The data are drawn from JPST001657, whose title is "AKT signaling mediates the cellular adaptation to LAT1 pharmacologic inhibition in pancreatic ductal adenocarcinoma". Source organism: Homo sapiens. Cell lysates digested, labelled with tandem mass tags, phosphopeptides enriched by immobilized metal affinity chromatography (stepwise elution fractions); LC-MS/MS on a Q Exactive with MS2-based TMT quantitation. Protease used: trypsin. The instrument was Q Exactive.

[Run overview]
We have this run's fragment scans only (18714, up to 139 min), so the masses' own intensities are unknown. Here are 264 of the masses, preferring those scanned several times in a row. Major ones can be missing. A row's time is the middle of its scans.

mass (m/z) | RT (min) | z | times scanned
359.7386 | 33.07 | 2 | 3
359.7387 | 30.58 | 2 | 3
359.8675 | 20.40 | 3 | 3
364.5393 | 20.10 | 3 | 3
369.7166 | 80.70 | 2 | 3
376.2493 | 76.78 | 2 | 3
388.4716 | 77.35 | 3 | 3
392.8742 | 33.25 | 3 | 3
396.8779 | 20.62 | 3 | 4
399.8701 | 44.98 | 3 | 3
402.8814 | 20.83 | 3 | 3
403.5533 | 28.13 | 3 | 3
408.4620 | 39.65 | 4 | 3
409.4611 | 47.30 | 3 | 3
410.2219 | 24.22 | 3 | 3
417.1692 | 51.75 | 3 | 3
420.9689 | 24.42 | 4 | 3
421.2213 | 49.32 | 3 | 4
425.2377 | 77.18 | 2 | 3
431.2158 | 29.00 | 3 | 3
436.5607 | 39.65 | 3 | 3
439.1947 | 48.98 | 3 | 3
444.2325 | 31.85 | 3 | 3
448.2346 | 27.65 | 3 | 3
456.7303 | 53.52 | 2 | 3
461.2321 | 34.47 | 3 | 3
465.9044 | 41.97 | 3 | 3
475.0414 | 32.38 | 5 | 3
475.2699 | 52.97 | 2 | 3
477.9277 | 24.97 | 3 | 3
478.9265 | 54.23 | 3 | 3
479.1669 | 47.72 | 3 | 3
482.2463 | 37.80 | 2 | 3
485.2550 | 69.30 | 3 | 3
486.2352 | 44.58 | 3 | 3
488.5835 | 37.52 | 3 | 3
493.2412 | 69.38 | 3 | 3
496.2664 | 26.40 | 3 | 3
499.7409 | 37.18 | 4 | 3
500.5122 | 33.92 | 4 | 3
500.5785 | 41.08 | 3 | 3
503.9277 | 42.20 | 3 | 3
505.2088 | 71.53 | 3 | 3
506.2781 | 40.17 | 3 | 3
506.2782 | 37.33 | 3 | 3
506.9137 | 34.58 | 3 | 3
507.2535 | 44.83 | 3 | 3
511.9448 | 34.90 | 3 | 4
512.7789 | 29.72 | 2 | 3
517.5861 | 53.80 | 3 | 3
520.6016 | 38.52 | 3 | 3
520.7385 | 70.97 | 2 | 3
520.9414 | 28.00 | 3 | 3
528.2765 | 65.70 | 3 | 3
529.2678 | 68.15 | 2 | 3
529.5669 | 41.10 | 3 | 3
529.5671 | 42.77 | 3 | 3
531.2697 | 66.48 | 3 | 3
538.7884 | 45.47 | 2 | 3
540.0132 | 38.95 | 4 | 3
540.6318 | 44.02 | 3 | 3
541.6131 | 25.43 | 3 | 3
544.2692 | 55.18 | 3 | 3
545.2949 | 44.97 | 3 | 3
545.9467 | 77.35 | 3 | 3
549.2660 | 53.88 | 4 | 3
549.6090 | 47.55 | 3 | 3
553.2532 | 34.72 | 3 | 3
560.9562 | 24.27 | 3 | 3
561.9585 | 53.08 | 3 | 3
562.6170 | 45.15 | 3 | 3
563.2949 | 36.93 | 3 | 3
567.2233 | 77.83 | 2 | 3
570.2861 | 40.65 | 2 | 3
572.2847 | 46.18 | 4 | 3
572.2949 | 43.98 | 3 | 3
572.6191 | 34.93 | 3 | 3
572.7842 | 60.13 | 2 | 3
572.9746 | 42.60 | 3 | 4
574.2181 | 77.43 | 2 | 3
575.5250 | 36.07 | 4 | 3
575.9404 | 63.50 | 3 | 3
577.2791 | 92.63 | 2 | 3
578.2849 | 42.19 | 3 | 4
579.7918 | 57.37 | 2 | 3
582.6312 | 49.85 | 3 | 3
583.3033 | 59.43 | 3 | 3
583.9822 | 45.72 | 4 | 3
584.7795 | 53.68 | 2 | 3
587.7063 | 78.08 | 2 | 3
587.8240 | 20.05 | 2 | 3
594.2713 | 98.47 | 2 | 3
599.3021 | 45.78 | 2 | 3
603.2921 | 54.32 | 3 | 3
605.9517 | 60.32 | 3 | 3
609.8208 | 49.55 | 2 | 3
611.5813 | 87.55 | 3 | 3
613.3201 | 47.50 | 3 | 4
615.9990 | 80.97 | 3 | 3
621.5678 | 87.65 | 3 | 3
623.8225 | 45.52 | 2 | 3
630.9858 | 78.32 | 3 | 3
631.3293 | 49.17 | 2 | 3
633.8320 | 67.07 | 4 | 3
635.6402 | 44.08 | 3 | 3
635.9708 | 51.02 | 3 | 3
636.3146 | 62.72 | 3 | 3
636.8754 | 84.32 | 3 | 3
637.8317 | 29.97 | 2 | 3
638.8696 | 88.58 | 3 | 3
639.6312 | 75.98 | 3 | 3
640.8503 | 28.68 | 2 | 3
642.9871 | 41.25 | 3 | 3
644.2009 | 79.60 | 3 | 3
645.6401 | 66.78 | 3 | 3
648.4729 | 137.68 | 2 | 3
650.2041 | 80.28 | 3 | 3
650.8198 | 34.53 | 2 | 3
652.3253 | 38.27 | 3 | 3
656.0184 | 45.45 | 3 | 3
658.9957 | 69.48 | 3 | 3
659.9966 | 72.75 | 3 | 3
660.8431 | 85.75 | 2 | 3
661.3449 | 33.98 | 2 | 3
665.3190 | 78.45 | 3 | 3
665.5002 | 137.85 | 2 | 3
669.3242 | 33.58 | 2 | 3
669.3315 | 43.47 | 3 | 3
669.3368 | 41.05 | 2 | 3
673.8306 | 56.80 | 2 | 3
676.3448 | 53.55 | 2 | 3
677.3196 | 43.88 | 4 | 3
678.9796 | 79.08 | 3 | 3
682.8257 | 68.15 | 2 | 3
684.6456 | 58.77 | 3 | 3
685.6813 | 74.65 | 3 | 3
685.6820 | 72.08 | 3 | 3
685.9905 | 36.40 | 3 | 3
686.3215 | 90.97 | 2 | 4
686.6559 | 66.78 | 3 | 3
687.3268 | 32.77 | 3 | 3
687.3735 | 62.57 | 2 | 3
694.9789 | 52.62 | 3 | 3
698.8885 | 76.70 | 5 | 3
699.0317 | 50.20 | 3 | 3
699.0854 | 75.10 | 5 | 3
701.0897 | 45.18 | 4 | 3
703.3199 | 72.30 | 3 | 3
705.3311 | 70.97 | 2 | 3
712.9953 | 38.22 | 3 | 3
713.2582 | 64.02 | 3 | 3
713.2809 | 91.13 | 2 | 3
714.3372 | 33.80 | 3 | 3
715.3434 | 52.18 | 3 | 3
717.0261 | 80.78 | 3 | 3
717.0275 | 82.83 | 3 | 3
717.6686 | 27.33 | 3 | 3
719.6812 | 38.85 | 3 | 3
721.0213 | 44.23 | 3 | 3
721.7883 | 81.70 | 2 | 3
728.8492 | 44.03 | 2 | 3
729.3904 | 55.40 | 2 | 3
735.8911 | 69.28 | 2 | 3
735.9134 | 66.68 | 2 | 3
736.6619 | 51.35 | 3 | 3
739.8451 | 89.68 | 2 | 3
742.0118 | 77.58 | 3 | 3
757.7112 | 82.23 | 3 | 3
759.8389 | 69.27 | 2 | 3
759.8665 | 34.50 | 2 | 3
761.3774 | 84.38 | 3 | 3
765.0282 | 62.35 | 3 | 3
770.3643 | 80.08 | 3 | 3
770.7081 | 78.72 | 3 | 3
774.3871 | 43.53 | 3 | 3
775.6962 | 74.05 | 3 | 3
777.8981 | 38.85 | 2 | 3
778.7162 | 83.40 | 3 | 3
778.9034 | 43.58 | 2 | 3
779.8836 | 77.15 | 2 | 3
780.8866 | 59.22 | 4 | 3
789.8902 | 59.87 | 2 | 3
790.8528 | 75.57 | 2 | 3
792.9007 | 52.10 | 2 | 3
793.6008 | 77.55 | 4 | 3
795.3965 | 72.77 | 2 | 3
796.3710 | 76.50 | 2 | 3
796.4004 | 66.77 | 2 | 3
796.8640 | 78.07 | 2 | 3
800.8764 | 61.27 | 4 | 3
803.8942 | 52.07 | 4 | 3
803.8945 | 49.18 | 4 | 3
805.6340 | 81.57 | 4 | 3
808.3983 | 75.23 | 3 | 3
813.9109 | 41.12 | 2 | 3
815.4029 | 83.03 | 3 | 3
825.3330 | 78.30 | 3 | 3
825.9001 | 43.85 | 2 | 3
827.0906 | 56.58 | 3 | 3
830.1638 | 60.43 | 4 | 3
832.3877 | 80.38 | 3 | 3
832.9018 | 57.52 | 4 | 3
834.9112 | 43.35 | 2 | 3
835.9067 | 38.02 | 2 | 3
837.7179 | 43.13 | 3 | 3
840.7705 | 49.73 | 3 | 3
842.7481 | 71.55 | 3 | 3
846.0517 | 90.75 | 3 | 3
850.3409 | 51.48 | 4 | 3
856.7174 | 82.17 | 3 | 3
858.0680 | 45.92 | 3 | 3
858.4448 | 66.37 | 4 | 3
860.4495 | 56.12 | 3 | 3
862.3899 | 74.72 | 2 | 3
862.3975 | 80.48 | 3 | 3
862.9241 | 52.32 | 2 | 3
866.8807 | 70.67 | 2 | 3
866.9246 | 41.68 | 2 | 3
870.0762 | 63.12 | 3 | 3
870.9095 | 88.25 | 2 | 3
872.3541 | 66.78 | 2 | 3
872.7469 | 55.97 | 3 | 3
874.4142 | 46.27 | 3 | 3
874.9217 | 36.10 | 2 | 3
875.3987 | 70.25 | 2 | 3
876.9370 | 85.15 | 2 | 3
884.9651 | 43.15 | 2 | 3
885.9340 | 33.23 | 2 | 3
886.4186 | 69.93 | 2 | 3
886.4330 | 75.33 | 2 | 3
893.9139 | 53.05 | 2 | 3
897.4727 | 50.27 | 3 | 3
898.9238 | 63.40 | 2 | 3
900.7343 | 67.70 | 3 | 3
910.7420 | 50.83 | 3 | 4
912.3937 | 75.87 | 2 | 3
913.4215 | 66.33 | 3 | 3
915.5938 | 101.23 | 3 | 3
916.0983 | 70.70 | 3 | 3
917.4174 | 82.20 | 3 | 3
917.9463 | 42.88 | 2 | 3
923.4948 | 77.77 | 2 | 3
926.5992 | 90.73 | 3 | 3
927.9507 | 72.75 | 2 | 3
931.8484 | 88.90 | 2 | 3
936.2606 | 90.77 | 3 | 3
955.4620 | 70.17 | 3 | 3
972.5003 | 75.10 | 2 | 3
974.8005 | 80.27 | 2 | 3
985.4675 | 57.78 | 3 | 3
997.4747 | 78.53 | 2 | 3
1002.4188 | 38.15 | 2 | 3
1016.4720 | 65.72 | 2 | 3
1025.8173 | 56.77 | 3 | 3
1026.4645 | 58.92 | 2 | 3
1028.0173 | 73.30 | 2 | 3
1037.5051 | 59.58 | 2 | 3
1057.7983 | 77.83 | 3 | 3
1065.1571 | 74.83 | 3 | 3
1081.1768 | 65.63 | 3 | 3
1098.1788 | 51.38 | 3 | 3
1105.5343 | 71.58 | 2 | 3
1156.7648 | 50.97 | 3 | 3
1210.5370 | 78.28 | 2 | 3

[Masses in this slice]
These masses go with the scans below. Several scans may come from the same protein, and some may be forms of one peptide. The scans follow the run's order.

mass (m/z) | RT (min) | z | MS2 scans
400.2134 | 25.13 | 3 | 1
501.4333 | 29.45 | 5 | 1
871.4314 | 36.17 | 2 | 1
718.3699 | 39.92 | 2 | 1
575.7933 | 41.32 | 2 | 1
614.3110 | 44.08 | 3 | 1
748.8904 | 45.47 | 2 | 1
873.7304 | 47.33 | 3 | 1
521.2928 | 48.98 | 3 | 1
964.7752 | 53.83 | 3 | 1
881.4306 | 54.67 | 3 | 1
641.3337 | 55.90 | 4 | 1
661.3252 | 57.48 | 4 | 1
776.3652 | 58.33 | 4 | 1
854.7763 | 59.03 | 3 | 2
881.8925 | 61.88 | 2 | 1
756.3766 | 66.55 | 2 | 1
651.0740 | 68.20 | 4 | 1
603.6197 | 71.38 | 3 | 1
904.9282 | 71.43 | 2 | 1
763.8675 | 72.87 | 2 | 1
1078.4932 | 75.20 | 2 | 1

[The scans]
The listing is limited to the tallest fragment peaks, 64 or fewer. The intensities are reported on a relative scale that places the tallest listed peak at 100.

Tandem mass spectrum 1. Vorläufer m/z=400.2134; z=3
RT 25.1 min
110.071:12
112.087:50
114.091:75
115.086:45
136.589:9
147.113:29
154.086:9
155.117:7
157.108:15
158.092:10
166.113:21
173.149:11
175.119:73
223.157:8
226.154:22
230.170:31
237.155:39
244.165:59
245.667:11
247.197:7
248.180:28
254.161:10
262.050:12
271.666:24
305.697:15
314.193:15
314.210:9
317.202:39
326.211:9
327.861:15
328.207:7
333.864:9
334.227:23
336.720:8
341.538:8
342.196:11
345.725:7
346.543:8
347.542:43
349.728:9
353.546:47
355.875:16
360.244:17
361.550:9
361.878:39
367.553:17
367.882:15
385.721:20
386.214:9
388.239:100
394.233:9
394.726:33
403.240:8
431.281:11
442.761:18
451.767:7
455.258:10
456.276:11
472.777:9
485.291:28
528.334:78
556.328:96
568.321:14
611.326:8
Call: [+229.1629]-SRS[+79.9663]LDRR
Confidence: 0.99
Source protein: Rho GTPase-activating protein 12 (ARHGAP12, Q8IWW6) (or a close relative)
Peaks accounted for: 112.09 [Imm-R-NH3]; 157.11 [y1-H2O]; 158.09 [y1-NH3]; 166.11 [y2 2+]; 175.12 [y1]; 230.17 [whole tag]; 237.16 [b2 2+]; 271.67 [b3-H3PO4 2+]; 314.19 [y2-NH3]; 317.20 [b1]; 328.21 [b4-H3PO4 2+]; 367.55 [prec-H3PO4 3+]; 385.72 [b5-H3PO4 2+]; 456.28 [b2-NH3]

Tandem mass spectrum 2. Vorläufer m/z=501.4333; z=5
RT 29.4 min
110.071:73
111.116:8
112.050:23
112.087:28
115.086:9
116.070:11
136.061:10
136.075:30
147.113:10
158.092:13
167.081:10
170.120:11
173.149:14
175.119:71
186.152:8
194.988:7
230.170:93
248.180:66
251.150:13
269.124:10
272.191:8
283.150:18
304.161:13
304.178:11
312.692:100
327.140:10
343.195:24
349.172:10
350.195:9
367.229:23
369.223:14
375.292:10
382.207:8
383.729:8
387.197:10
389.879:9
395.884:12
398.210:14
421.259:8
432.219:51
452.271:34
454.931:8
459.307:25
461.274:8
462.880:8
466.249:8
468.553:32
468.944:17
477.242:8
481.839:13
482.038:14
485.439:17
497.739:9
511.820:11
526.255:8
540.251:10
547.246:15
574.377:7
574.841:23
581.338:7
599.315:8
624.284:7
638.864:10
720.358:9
Call: no peptide assigned

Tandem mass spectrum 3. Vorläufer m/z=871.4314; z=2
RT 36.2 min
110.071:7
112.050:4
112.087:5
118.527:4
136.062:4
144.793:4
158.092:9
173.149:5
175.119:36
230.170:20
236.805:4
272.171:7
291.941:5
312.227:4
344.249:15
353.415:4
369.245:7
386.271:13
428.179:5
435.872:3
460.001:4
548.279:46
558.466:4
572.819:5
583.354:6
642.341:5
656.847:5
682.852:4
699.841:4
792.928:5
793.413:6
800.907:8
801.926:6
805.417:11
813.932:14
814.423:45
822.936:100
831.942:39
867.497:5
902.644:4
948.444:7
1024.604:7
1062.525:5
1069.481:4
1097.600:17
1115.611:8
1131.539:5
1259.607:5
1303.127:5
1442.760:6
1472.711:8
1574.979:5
Call: none found

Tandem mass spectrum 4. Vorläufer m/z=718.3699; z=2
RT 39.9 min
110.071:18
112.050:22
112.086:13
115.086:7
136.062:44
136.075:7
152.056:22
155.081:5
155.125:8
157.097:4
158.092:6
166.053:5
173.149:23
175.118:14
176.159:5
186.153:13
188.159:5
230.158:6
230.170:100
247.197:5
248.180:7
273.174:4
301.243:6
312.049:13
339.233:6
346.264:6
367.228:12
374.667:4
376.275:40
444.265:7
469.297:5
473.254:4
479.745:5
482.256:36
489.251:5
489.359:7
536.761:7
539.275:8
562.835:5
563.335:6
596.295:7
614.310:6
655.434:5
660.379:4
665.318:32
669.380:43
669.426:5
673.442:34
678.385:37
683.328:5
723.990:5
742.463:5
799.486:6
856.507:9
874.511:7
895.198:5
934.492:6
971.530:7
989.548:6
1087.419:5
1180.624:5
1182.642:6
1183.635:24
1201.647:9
Call: [+229.1629]-HDGGS[+79.9663]PSIK[+229.1629]
Confidence: 0.90
Also possible: [+229.1629]-HDGGSPS[+79.9663]IK[+229.1629] [0.10]
Source protein: Mediator of RNA polymerase II transcription subunit 1 (MED1, Q15648)
Peaks accounted for (top candidate): 110.07 [Imm-H]; 230.17 [whole tag]; 339.23 [a1]; 367.23 [b1]; 376.28 [y1]; 482.26 [b2]; 489.36 [y2]; 539.28 [b3]; 596.30 [b4]; 655.43 [y4-H2O]; 665.32 [b5-H3PO4]; 669.38 [prec-H3PO4 2+]; 673.44 [y4]; 742.46 [y5-H3PO4]; 799.49 [y6-H3PO4]; 856.51 [y7-H3PO4]; 971.53 [y8-H3PO4]

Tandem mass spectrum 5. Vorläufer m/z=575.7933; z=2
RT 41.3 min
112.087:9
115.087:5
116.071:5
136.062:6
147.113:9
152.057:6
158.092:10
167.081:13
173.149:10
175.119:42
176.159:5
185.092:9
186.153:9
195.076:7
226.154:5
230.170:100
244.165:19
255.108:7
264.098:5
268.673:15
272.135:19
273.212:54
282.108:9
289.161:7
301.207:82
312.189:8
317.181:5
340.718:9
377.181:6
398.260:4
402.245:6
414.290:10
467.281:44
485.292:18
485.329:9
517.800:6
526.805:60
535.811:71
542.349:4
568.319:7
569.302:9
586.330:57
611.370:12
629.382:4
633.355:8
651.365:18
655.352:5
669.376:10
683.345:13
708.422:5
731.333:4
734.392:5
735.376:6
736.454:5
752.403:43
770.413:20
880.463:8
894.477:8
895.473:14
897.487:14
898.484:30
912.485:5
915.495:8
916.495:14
Call: [+229.1629]-APS[+79.9663]PSINR
Confidence: 0.99
Source protein: Rab5 GDP/GTP exchange factor (RABGEF1, Q9UJ41)
Peaks accounted for: 112.09 [Imm-R-NH3]; 158.09 [y1-NH3]; 167.08 [int(PS-H2O)]; 175.12 [y1]; 185.09 [int(PS)]; 230.17 [whole tag]; 272.14 [y2-NH3]; 273.21 [a1]; 289.16 [y2]; 301.21 [b1]; 398.26 [b2]; 402.25 [y3]; 467.28 [b3-H3PO4]; 526.81 [prec-H3PO4 2+]; 568.32 [y5-H2O]; 569.30 [y5-NH3]; 586.33 [y5]; 651.37 [b5-H3PO4]; 655.35 [y6-H3PO4]; 731.33 [b5-H2O]; 752.40 [y7-H3PO4]

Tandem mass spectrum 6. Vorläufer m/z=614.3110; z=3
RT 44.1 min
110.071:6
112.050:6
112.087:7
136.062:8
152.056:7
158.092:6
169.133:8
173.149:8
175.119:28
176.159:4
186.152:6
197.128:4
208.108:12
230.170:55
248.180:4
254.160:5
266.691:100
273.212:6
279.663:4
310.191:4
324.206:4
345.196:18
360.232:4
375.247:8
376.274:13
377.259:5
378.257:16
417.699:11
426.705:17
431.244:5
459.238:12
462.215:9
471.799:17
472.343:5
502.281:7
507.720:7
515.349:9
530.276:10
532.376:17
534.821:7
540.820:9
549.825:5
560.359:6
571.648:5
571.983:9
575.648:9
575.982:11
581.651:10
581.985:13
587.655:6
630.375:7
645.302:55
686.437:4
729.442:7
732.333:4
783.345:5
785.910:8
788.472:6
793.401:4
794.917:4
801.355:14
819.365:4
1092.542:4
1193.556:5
Call: [+229.1629]-DNADSS[+79.9663]PVVDK[+229.1629]R
Confidence: 0.95
Also possible: [+229.1629]-DNADS[+79.9663]SPVVDK[+229.1629]R [0.05]
Source protein: Kinectin (KTN1, Q86UP2)
Peaks accounted for (top candidate): 112.09 [Imm-R-NH3]; 158.09 [y1-NH3]; 169.13 [int(PV-CO)]; 175.12 [y1]; 197.13 [int(PV)]; 230.17 [whole tag]; 266.69 [y2 2+]; 324.21 [y3 2+]; 345.20 [b1]; 431.24 [a2]; 459.24 [b2]; 471.80 [y6 2+]; 502.28 [a3]; 515.35 [y2-NH3]; 530.28 [b3]; 532.38 [y2]; 549.83 [y8-H3PO4 2+]; 581.65 [prec-H3PO4 3+]; 581.99 [prec-H3PO4 3+ iso1]; 630.38 [y3-NH3]; 645.30 [b4]; 729.44 [y4-NH3]; 732.33 [b5]; 801.36 [b6-H3PO4]

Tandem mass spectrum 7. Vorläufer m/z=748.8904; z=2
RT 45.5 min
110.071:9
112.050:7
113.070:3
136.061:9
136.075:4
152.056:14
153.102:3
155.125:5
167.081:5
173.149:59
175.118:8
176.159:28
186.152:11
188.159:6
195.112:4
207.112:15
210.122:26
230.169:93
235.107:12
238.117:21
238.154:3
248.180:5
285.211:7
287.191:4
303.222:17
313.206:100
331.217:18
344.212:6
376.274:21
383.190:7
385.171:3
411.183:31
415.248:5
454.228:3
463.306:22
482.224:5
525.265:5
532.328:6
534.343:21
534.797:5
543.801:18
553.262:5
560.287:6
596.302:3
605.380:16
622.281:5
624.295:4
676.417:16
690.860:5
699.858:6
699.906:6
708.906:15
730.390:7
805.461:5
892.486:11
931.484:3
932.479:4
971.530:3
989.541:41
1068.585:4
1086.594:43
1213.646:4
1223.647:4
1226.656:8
Call: [+229.1629]-T[+79.9663]PPSEAAASK[+229.1629]
Confidence: 0.99
Source protein: Kinectin (KTN1, Q86UP2)
Peaks accounted for: 230.17 [whole tag]; 376.27 [y1]; 383.19 [a1]; 385.17 [int(PSEA)]; 411.18 [b1]; 463.31 [y2]; 482.22 [int(PPSEA)]; 534.34 [y3]; 534.80 [y9-H2O 2+]; 543.80 [y9 2+]; 553.26 [int(PPSEAA)]; 605.38 [y4]; 676.42 [y5]; 699.91 [prec-H3PO4 2+]; 805.46 [y6]; 892.49 [y7]; 971.53 [y8-H2O]; 989.54 [y8]; 1068.59 [y9-H2O]; 1086.59 [y9]

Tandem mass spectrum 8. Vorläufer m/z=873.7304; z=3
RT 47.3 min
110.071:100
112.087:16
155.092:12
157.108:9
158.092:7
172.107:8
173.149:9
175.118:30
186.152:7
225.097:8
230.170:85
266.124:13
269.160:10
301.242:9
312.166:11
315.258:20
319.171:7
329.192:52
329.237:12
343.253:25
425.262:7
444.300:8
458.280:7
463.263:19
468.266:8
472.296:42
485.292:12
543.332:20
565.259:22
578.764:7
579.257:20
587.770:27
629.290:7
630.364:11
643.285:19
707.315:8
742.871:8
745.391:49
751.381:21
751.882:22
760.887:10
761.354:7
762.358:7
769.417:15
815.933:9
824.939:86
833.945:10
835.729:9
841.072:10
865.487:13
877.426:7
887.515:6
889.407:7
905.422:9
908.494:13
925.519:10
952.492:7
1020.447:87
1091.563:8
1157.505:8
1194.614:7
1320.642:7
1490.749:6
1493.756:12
Call: [+229.1629]-LEASDC[+57.0215]DHQQNS[+79.9663]PTLERPGR
Confidence: 0.99
Source protein: Nicotinamide/nicotinic acid mononucleotide adenylyltransferase 1 (NMNAT1, Q9HAN9)
Peaks accounted for: 110.07 [Imm-H]; 112.09 [Imm-R-NH3]; 157.11 [y1-H2O]; 158.09 [y1-NH3]; 175.12 [y1]; 230.17 [whole tag]; 266.12 [int(HQ)]; 312.17 [y3-NH3]; 315.26 [a1]; 329.19 [y3]; 343.25 [b1]; 444.30 [a2]; 463.26 [y8 2+]; 468.27 [y4-NH3]; 472.30 [b2]; 485.29 [y4]; 543.33 [b3]; 579.26 [b8 2+]; 630.36 [b4]; 643.29 [b9 2+]; 707.32 [b10 2+]; 745.39 [b5]; 751.38 [y13-H3PO4 2+]; 751.88 [y13-H3PO4 2+ iso1]; 841.07 [prec-H3PO4 3+]; 877.43 [a6]; 905.42 [b6]; 908.49 [y8-NH3]; 925.52 [y8]; 1020.45 [b7]; 1157.51 [b8]

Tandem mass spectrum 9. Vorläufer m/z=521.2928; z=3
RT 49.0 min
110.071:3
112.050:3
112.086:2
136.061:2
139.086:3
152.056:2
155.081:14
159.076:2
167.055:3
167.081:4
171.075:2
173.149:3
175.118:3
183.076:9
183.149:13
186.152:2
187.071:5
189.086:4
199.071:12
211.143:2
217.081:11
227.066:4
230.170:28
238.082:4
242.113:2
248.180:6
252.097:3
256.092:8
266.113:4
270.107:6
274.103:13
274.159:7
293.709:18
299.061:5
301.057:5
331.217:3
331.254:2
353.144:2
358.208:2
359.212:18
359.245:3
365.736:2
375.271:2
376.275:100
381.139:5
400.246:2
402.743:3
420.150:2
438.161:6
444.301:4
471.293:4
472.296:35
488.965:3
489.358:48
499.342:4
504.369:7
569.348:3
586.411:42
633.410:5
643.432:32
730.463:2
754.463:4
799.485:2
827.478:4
Call: [+229.1629]-EIPT[+79.9663]PEPLK[+229.1629]
Confidence: 0.99
Source protein: Caveolae-associated protein 4 (CAVIN4, Q5BKX8)
Peaks accounted for: 183.15 [int(IP-CO)]; 211.14 [int(IP)]; 230.17 [whole tag]; 293.71 [y3 2+]; 331.22 [a1]; 359.21 [b1]; 359.25 [y1-NH3]; 376.28 [y1]; 444.30 [a2]; 472.30 [b2]; 489.36 [y2]; 569.35 [b3]; 586.41 [y3]

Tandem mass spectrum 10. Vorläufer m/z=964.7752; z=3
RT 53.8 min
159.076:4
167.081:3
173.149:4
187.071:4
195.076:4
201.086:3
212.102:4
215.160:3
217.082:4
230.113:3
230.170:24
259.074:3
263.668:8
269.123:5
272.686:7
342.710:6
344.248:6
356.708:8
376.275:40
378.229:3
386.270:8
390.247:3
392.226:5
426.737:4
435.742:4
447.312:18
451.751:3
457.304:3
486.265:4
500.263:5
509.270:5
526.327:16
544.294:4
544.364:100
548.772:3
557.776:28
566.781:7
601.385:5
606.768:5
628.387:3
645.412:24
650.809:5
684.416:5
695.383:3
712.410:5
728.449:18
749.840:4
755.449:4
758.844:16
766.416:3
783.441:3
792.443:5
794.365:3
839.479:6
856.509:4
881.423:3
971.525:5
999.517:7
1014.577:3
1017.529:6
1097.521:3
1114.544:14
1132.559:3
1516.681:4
Call: not identified

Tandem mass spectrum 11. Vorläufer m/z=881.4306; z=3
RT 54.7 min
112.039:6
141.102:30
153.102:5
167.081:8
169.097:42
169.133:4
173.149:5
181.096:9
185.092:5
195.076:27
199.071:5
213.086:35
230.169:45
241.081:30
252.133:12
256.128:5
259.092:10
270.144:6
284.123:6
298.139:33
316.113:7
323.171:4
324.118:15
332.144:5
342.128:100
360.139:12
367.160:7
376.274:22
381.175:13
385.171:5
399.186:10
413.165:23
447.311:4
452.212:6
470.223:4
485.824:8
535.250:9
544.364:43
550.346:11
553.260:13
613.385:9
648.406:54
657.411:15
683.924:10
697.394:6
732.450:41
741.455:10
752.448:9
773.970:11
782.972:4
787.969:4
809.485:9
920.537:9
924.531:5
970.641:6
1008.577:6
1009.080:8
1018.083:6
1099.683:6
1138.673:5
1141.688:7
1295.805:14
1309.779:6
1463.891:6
Call: [+42.0106]-SETAPAET[+79.9663]ATPAPVEK[+229.1629]S[+79.9663]PAK[+229.1629]
Confidence: 0.80
Also possible: [+42.0106]-SETAPAETAT[+79.9663]PAPVEK[+229.1629]S[+79.9663]PAK[+229.1629] [0.20]
Source protein: Histone H1.5 (H1-5, P16401)
Peaks accounted for (top candidate): 141.10 [int(AP-CO)]; 169.10 [int(AP)]; 230.17 [whole tag]; 241.08 [b2-H2O]; 252.13 [int(TAP-H2O)]; 259.09 [b2]; 270.14 [int(TAP)]; 298.14 [int(PAE)]; 332.14 [a3]; 342.13 [b3-H2O]; 360.14 [b3]; 376.27 [y1]; 399.19 [int(ETAP)]; 413.17 [b4-H2O]; 447.31 [y2]; 485.82 [y5-H3PO4 2+]; 544.36 [y3]; 550.35 [y6-H3PO4 2+]; 613.39 [y4-H3PO4]; 648.41 [y8-H3PO4 2+]; 683.92 [y9-H3PO4 2+]; 697.39 [y8 2+]; 732.45 [y10-H3PO4 2+]; 782.97 [y11-H3PO4 2+]; 970.64 [y5-H3PO4]; 1099.68 [y6-H3PO4]; 1295.81 [y8-H3PO4]; 1463.89 [y10-H3PO4]

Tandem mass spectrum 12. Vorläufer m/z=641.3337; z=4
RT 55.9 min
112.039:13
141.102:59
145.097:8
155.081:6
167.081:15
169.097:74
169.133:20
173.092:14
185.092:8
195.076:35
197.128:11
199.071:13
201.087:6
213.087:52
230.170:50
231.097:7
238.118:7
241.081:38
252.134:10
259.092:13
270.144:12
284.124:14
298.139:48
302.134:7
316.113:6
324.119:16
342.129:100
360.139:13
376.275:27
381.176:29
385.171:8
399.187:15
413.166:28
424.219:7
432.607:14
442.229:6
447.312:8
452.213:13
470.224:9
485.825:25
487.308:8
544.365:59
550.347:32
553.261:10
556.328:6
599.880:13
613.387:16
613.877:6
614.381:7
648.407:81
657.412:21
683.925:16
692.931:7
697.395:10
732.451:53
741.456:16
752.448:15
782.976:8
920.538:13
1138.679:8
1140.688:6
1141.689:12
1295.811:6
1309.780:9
Call: [+42.0106]-SETAPAETATPAPVEK[+229.1629]S[+79.9663]PAK[+229.1629]
Confidence: 0.99
Source protein: Histone H1.5 (H1-5, P16401)
Peaks accounted for: 141.10 [int(AP-CO)]; 145.10 [int(TA-CO)]; 155.08 [int(TA-H2O)]; 169.10 [int(AP)]; 169.13 [int(PV-CO)]; 173.09 [int(TA)]; 197.13 [int(PV)]; 201.09 [int(AE)]; 230.17 [whole tag]; 231.10 [a2]; 241.08 [b2-H2O]; 252.13 [int(TAP-H2O)]; 259.09 [b2]; 270.14 [int(TAP)]; 284.12 [int(ETA-H2O)]; 298.14 [int(PAE)]; 302.13 [int(ETA)]; 342.13 [b3-H2O]; 360.14 [b3]; 376.28 [y1]; 399.19 [int(ETAP)]; 413.17 [b4-H2O]; 447.31 [y2]; 470.22 [int(PAETA)]; 485.83 [y5-H3PO4 2+]; 487.31 [int(EK[+229.1629])]; 544.37 [y3]; 550.35 [y6-H3PO4 2+]; 599.88 [y7-H3PO4 2+]; 613.39 [y4-H3PO4]; 648.41 [y8-H3PO4 2+]; 683.93 [y9-H3PO4 2+]; 697.40 [y8 2+]; 732.45 [y10-H3PO4 2+]; 782.98 [y11-H3PO4 2+]; 1295.81 [y8-H3PO4]

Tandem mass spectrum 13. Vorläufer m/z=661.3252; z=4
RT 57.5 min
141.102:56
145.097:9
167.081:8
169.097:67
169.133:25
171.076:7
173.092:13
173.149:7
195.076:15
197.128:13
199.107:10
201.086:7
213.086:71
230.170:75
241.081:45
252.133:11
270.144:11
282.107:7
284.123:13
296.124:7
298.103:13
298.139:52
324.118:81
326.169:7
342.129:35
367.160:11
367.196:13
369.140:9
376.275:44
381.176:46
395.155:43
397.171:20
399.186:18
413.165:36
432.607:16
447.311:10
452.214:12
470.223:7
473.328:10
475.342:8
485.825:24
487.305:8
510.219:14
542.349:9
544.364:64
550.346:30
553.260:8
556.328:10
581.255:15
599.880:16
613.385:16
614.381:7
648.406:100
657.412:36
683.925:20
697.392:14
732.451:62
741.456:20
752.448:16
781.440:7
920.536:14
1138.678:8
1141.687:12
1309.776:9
Against scan 12, the neutral mass is about 79.97 Da heavier. Shared peaks include scan 12's y1, y2, y3 and y8 2+.
Call: [+42.0106]-S[+79.9663]ETAPAETATPAPVEK[+229.1629]S[+79.9663]PAK[+229.1629]
Confidence: 0.60
Also possible: [+42.0106]-SET[+79.9663]APAETATPAPVEK[+229.1629]S[+79.9663]PAK[+229.1629] [0.30]; [+42.0106]-SETAPAETAT[+79.9663]PAPVEK[+229.1629]S[+79.9663]PAK[+229.1629] [0.05]
Source protein: Histone H1.5 (H1-5, P16401)
Peaks accounted for (top candidate): 230.17 [whole tag]; 241.08 [b2-H3PO4]; 252.13 [int(TAP-H2O)]; 270.14 [int(TAP)]; 298.14 [int(PAE)]; 326.17 [int(PVE)]; 342.13 [b3-H3PO4]; 367.20 [int(TPAP)]; 376.28 [y1]; 399.19 [int(ETAP)]; 413.17 [b4-H3PO4]; 447.31 [y2]; 470.22 [int(PAETA)]; 485.83 [y5-H3PO4 2+]; 510.22 [b5-H3PO4]; 544.36 [y3]; 550.35 [y6-H3PO4 2+]; 581.26 [b6-H3PO4]; 599.88 [y7-H3PO4 2+]; 613.39 [y4-H3PO4]; 648.41 [y8-H3PO4 2+]; 683.93 [y9-H3PO4 2+]; 697.39 [y8 2+]; 732.45 [y10-H3PO4 2+]; 781.44 [y10 2+]

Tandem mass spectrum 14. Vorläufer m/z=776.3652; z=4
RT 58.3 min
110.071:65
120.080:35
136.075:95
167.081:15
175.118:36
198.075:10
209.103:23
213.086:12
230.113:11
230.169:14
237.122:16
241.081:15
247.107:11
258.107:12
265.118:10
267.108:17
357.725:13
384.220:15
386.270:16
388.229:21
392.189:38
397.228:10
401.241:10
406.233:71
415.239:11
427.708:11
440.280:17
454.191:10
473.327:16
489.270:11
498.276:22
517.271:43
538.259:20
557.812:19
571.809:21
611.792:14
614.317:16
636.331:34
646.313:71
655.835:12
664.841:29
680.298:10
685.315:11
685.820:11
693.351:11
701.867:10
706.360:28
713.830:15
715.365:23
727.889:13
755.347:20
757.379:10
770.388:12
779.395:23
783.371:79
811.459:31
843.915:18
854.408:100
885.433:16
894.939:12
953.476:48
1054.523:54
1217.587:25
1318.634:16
Call: [+229.1629]-RAPSTS[+79.9663]PSFEGTQETYTVAHEENVR
Confidence: 0.65
Also possible: [+229.1629]-RAPST[+79.9663]SPSFEGTQETYTVAHEENVR [0.15]; [+229.1629]-RAPS[+79.9663]TSPSFEGTQETYTVAHEENVR [0.15]
Source protein: MAPK regulated corepressor interacting protein 2 (MCRIP2, Q9BUT9)
Peaks accounted for (top candidate): 110.07 [Imm-H]; 120.08 [Imm-F]; 136.08 [Imm-Y]; 175.12 [y1]; 209.10 [int(AH)]; 230.11 [int(TQ)]; 230.17 [whole tag]; 237.12 [int(TY-CO)]; 247.11 [int(TY-H2O)]; 258.11 [int(QE)]; 265.12 [int(TY)]; 267.11 [int(HE)]; 386.27 [b1]; 388.23 [y3]; 392.19 [y6 2+]; 406.23 [b6-H3PO4 2+]; 427.71 [y7 2+]; 440.28 [b2-NH3]; 498.28 [b8-H3PO4 2+]; 517.27 [y4]; 538.26 [b8-H2O 2+]; 571.81 [b9-H3PO4 2+]; 611.79 [b9-H2O 2+]; 636.33 [b10-H3PO4 2+]; 646.31 [y5]; 664.84 [b11-H3PO4 2+]; 685.32 [b10 2+]; 685.82 [b10 2+ iso1]; 713.83 [b11 2+]; 715.37 [b12-H3PO4 2+]; 755.35 [b12-H2O 2+]; 779.40 [b13-H3PO4 2+]; 783.37 [y6]; 811.46 [b6-H3PO4]; 843.92 [b14-H3PO4 2+]; 854.41 [y7]; 953.48 [y8]; 1054.52 [y9]; 1217.59 [y10]; 1318.63 [y11]

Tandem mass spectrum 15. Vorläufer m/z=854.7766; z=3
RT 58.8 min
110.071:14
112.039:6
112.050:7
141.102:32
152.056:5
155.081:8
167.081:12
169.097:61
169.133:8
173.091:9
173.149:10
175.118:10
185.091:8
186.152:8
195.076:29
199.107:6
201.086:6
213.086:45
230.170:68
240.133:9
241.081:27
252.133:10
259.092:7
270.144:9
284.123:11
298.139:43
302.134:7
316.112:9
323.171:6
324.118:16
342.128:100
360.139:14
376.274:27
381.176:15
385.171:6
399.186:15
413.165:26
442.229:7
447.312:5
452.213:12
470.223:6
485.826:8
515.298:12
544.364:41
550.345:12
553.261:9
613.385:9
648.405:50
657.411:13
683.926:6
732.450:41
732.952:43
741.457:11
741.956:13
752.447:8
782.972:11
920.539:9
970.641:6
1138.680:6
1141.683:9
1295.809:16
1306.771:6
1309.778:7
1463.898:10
Same neutral mass as scan 12, at another charge, but 3 min later. The peaks in common include scan 12's b2, b3, y1, y2 and y3.
Call: [+42.0106]-SETAPAETATPAPVEK[+229.1629]S[+79.9663]PAK[+229.1629]
Confidence: 0.99
Source protein: Histone H1.5 (H1-5, P16401)
Peaks accounted for: 230.17 [whole tag]; 240.13 [int(APA)]; 241.08 [b2-H2O]; 252.13 [int(TAP-H2O)]; 259.09 [b2]; 270.14 [int(TAP)]; 284.12 [int(ETA-H2O)]; 298.14 [int(PAE)]; 302.13 [int(ETA)]; 342.13 [b3-H2O]; 360.14 [b3]; 376.27 [y1]; 399.19 [int(ETAP)]; 413.17 [b4-H2O]; 447.31 [y2]; 470.22 [int(PAETA)]; 485.83 [y5-H3PO4 2+]; 544.36 [y3]; 550.35 [y6-H3PO4 2+]; 613.39 [y4-H3PO4]; 648.41 [y8-H3PO4 2+]; 683.93 [y9-H3PO4 2+]; 732.45 [y10-H3PO4 2+]; 732.95 [y10-H3PO4 2+ iso1]; 782.97 [y11-H3PO4 2+]; 970.64 [y5-H3PO4]; 1295.81 [y8-H3PO4]; 1463.90 [y10-H3PO4]

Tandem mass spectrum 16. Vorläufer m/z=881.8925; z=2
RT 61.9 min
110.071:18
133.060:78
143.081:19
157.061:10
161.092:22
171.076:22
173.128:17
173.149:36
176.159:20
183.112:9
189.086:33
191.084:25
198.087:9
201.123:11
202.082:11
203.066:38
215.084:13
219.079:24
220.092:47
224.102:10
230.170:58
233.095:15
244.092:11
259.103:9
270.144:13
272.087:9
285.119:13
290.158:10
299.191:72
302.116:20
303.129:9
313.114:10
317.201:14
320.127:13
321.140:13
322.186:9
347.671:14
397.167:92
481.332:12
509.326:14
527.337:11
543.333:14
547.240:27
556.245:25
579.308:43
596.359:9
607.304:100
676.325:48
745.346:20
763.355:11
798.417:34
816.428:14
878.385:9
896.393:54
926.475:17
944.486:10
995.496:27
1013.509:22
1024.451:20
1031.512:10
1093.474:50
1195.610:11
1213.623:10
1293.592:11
Call: [+229.1629]-S[+79.9663]PISSDQSLSMTSN
Confidence: 0.98
Source protein: Mediator of RNA polymerase II transcription subunit 1 (MED1, Q15648)
Peaks accounted for: 133.06 [y1]; 161.09 [int(TS-CO)]; 171.08 [int(TS-H2O)]; 173.13 [int(IS-CO)]; 183.11 [int(IS-H2O)]; 189.09 [int(TS)]; 191.08 [int(SM-CO)]; 201.12 [int(IS)]; 202.08 [y2-H2O]; 203.07 [y2-NH3]; 215.08 [int(MT-H2O)]; 219.08 [int(SM)]; 220.09 [y2]; 230.17 [whole tag]; 233.10 [int(MT)]; 244.09 [int(DQ)]; 302.12 [int(SMT-H2O)]; 303.13 [y3-H2O]; 320.13 [int(SMT)]; 321.14 [y3]; 397.17 [b1]; 509.33 [b3-H3PO4]; 579.31 [a3]; 596.36 [b4-H3PO4]; 607.30 [b3]; 676.33 [b4-H2O]; 763.36 [b5-H2O]; 798.42 [b6-H3PO4]; 878.39 [b6-H2O]; 896.39 [b6]; 926.48 [b7-H3PO4]; 1013.51 [b8-H3PO4]; 1024.45 [b7]; 1093.47 [b8-H2O]; 1213.62 [b10-H3PO4]; 1293.59 [b10-H2O]

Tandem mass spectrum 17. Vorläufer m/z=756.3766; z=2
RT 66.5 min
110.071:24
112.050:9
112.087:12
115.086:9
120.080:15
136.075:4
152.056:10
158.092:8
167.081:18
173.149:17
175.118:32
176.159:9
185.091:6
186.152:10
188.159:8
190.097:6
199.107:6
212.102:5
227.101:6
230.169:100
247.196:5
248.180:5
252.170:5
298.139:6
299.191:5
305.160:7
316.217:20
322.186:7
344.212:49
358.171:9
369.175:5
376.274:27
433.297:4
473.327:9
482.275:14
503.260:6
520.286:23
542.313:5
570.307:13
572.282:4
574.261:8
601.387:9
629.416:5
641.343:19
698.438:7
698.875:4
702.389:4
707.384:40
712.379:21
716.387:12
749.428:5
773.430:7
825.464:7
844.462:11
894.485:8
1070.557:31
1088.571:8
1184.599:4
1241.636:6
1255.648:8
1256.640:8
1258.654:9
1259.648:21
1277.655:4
Call: [+229.1629]-NPEAALS[+79.9663]PTFR
Confidence: 0.99
Source protein: N(6)-adenosine-methyltransferase catalytic subunit METTL3 (METTL3, Q86U44)
Peaks accounted for: 112.09 [Imm-R-NH3]; 120.08 [Imm-F]; 158.09 [y1-NH3]; 175.12 [y1]; 199.11 [int(PT)]; 227.10 [int(PE)]; 230.17 [whole tag]; 298.14 [int(PEA)]; 305.16 [y2-NH3]; 316.22 [a1]; 322.19 [y2]; 344.21 [b1]; 369.18 [int(PEAA)]; 503.26 [y4-NH3]; 520.29 [y4]; 542.31 [a3]; 570.31 [b3]; 641.34 [b4]; 702.39 [y6-H3PO4]; 707.38 [prec-H3PO4 2+]; 712.38 [b5]; 773.43 [y7-H3PO4]; 825.46 [b6]; 844.46 [y8-H3PO4]; 894.49 [b7-H3PO4]; 1070.56 [y10-H3PO4]

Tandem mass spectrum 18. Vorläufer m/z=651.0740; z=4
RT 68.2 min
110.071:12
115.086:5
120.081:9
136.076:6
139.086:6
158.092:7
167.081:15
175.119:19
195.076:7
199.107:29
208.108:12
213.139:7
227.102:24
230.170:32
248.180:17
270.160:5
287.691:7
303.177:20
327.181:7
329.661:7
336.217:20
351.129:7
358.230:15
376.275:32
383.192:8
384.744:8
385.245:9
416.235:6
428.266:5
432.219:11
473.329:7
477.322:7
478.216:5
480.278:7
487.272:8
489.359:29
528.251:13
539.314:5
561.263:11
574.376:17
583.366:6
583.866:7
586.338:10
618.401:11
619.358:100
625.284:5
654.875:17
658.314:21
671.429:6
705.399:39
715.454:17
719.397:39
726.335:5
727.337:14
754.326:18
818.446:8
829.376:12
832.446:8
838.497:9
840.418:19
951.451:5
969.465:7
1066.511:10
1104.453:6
Call: [+229.1629]-GEAVLRPGLDAEPELS[+79.9663]PEEQR
Confidence: 0.99
Source protein: Protein cholesin (CHLSN, Q9BRJ6)
Peaks accounted for: 158.09 [y1-NH3]; 175.12 [y1]; 230.17 [whole tag]; 303.18 [y2]; 329.66 [y5 2+]; 383.19 [int(PGLD)]; 416.24 [b2]; 428.27 [b6 2+]; 432.22 [y3]; 487.27 [b3]; 561.26 [y4]; 586.34 [b4]; 619.36 [b10 2+]; 654.88 [b11 2+]; 658.31 [y5]; 719.40 [b12 2+]; 727.34 [y6-H3PO4]; 832.45 [b14 2+]; 838.50 [b6-NH3]; 840.42 [y7-H3PO4]; 969.47 [y8-H3PO4]; 1066.51 [y9-H3PO4]

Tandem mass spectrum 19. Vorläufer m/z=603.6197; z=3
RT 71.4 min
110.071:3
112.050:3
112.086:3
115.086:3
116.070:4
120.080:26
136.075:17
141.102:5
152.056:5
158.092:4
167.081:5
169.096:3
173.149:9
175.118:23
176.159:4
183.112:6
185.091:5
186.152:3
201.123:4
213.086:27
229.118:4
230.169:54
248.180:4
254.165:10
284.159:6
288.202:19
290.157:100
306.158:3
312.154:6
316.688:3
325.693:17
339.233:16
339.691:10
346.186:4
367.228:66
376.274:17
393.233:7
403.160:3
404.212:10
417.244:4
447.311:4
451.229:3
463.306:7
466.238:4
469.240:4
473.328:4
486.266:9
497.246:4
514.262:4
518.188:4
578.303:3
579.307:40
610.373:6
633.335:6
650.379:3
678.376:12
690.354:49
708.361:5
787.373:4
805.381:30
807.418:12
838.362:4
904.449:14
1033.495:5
Call: [+229.1629]-HPDVEVDGFS[+79.9663]ELR
Confidence: 0.99
Source protein: Poly [ADP-ribose] polymerase 1 (PARP1, P09874)
Peaks accounted for: 110.07 [Imm-H]; 112.09 [Imm-R-NH3]; 120.08 [Imm-F]; 158.09 [y1-NH3]; 175.12 [y1]; 185.09 [int(PD-CO)]; 201.12 [int(VE-CO)]; 213.09 [int(PD)]; 229.12 [int(VE)]; 230.17 [whole tag]; 288.20 [y2]; 290.16 [b3 2+]; 312.15 [int(PDV)]; 339.23 [a1]; 339.69 [b4 2+]; 367.23 [b1]; 404.21 [b5 2+]; 417.24 [y3]; 486.27 [y4-H3PO4]; 579.31 [b3]; 633.34 [y5-H3PO4]; 650.38 [a4]; 678.38 [b4]; 690.35 [y6-H3PO4]; 805.38 [y7-H3PO4]; 807.42 [b5]; 904.45 [y8-H3PO4]; 1033.50 [y9-H3PO4]

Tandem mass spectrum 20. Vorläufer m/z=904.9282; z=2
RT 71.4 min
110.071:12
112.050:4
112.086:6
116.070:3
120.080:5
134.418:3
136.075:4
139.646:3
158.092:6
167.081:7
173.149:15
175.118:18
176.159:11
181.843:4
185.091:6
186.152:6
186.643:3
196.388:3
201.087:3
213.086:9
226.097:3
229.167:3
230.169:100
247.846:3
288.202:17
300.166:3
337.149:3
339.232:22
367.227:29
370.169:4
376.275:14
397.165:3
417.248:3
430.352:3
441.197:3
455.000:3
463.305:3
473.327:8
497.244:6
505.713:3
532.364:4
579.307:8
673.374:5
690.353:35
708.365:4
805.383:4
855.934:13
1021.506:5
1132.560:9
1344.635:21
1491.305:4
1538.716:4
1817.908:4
Same neutral mass as scan 19, in a different charge state and at about the same time. Shared peaks include scan 19's b1, b3, y1, y2 and y3.
Call: [+229.1629]-HPDVEVDGFS[+79.9663]ELR
Confidence: 0.99
Source protein: Poly [ADP-ribose] polymerase 1 (PARP1, P09874)
Peaks accounted for: 110.07 [Imm-H]; 112.09 [Imm-R-NH3]; 120.08 [Imm-F]; 158.09 [y1-NH3]; 175.12 [y1]; 185.09 [int(PD-CO)]; 213.09 [int(PD)]; 230.17 [whole tag]; 288.20 [y2]; 339.23 [a1]; 367.23 [b1]; 417.25 [y3]; 441.20 [int(PDVE)]; 579.31 [b3]; 690.35 [y6-H3PO4]; 805.38 [y7-H3PO4]; 855.93 [prec-H3PO4 2+]; 1021.51 [b7]; 1132.56 [y10-H3PO4]; 1344.64 [y12-H3PO4]

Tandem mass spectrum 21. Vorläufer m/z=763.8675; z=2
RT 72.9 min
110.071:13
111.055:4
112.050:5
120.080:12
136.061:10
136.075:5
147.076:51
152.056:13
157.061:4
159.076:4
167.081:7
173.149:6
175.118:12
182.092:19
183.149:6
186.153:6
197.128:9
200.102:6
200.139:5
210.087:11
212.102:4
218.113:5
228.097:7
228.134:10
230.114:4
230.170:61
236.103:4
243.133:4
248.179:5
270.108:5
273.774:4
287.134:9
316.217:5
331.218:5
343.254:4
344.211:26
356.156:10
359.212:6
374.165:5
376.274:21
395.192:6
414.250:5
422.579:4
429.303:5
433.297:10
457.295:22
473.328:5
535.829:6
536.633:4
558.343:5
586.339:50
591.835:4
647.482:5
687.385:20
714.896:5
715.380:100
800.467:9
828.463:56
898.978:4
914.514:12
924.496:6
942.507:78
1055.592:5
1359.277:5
Call: [+229.1629]-NLEELNIS[+79.9663]SAQ
Confidence: 0.55
Also possible: [+229.1629]-NLEELNISS[+79.9663]AQ [0.45]
Source protein: Small ribosomal subunit protein uS17m (MRPS17, Q9Y2R5)
Peaks accounted for (top candidate): 147.08 [y1]; 159.08 [int(SA)]; 200.10 [y2-H2O]; 200.14 [int(LN-CO)]; 218.11 [y2]; 228.13 [int(LN)]; 230.17 [whole tag]; 243.13 [int(LE)]; 287.13 [y3-H2O]; 316.22 [a1]; 344.21 [b1]; 374.17 [y4-H3PO4]; 429.30 [a2]; 457.30 [b2]; 558.34 [a3]; 586.34 [b3]; 687.39 [a4]; 715.38 [b4]; 800.47 [a5]; 828.46 [b5]; 914.51 [a6]; 924.50 [b6-H2O]; 942.51 [b6]; 1055.59 [b7]

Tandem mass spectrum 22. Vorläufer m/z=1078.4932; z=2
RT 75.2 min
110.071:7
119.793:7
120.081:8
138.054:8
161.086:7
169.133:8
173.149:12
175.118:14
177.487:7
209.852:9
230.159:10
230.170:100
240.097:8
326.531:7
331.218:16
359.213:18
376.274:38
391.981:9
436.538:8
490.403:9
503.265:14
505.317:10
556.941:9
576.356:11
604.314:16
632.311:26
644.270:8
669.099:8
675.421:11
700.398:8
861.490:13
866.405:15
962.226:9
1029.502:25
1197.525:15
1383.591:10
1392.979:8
Call: [+229.1629]-EGSEFSFS[+79.9663]DGEVAEK[+229.1629]
Confidence: 0.95
Source protein: Serine/threonine-protein kinase RIO2 (RIOK2, Q9BVS4)
Peaks accounted for: 120.08 [Imm-F]; 230.17 [whole tag]; 331.22 [a1]; 359.21 [b1]; 376.27 [y1]; 503.27 [b3]; 505.32 [y2]; 576.36 [y3]; 604.31 [a4]; 632.31 [b4]; 675.42 [y4]; 861.49 [y6]; 866.41 [b6]; 1029.50 [prec-H3PO4 2+]; 1197.53 [b9-H3PO4]; 1383.59 [b11-H3PO4]

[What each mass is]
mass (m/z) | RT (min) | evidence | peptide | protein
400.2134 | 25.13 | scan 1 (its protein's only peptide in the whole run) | [+229.1629]-SRS[+79.9663]LDRR | ARHGAP12 (or a close relative) (rests on one peptide)
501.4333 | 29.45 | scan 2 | unknown | -
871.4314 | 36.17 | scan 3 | unknown | -
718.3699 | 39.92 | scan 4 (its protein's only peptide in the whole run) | [+229.1629]-HDGGS[+79.9663]PSIK[+229.1629] (site uncertain) | MED1 (rests on one peptide)
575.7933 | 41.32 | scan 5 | [+229.1629]-APS[+79.9663]PSINR | RABGEF1
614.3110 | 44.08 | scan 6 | [+229.1629]-DNADSS[+79.9663]PVVDK[+229.1629]R (site uncertain) | KTN1
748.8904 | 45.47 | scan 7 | [+229.1629]-T[+79.9663]PPSEAAASK[+229.1629] | KTN1
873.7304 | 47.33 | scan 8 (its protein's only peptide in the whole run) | [+229.1629]-LEASDC[+57.0215]DHQQNS[+79.9663]PTLERPGR | NMNAT1 (rests on one peptide)
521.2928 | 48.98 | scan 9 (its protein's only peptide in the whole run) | [+229.1629]-EIPT[+79.9663]PEPLK[+229.1629] | CAVIN4 (rests on one peptide)
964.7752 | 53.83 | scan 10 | unknown | -
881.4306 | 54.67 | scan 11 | [+42.0106]-SETAPAET[+79.9663]ATPAPVEK[+229.1629]S[+79.9663]PAK[+229.1629] (site uncertain) | H1-5
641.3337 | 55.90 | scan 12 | [+42.0106]-SETAPAETATPAPVEK[+229.1629]S[+79.9663]PAK[+229.1629] | H1-5
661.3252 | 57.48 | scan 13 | [+42.0106]-S[+79.9663]ETAPAETATPAPVEK[+229.1629]S[+79.9663]PAK[+229.1629] (site uncertain) | H1-5
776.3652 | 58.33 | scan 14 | [+229.1629]-RAPSTS[+79.9663]PSFEGTQETYTVAHEENVR (site uncertain) | MCRIP2
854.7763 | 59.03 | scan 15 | [+42.0106]-SETAPAETATPAPVEK[+229.1629]S[+79.9663]PAK[+229.1629] | H1-5
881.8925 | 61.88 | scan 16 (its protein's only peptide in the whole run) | [+229.1629]-S[+79.9663]PISSDQSLSMTSN | MED1 (rests on one peptide)
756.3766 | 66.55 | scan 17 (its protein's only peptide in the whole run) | [+229.1629]-NPEAALS[+79.9663]PTFR | METTL3 (rests on one peptide)
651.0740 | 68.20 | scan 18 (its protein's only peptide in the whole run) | [+229.1629]-GEAVLRPGLDAEPELS[+79.9663]PEEQR | CHLSN (rests on one peptide)
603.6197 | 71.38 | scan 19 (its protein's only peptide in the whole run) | [+229.1629]-HPDVEVDGFS[+79.9663]ELR | PARP1 (rests on one peptide)
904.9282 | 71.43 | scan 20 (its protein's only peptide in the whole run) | [+229.1629]-HPDVEVDGFS[+79.9663]ELR | PARP1 (rests on one peptide)
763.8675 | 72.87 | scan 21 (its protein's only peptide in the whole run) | [+229.1629]-NLEELNIS[+79.9663]SAQ (site uncertain) | MRPS17 (rests on one peptide)
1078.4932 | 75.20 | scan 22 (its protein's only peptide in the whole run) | [+229.1629]-EGSEFSFS[+79.9663]DGEVAEK[+229.1629] | RIOK2 (rests on one peptide)

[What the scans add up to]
- Scans 4 and 16: 2 peptides of Mediator of RNA polymerase II transcription subunit 1 (MED1, Q15648). These scans cover residues 1397-1405 and 1536-1549 of its 1581 residues.
- Scans 6 and 7: 2 peptides of Kinectin (KTN1, Q86UP2). These scans cover residues 153-162 and 238-249 of its 1357 residues.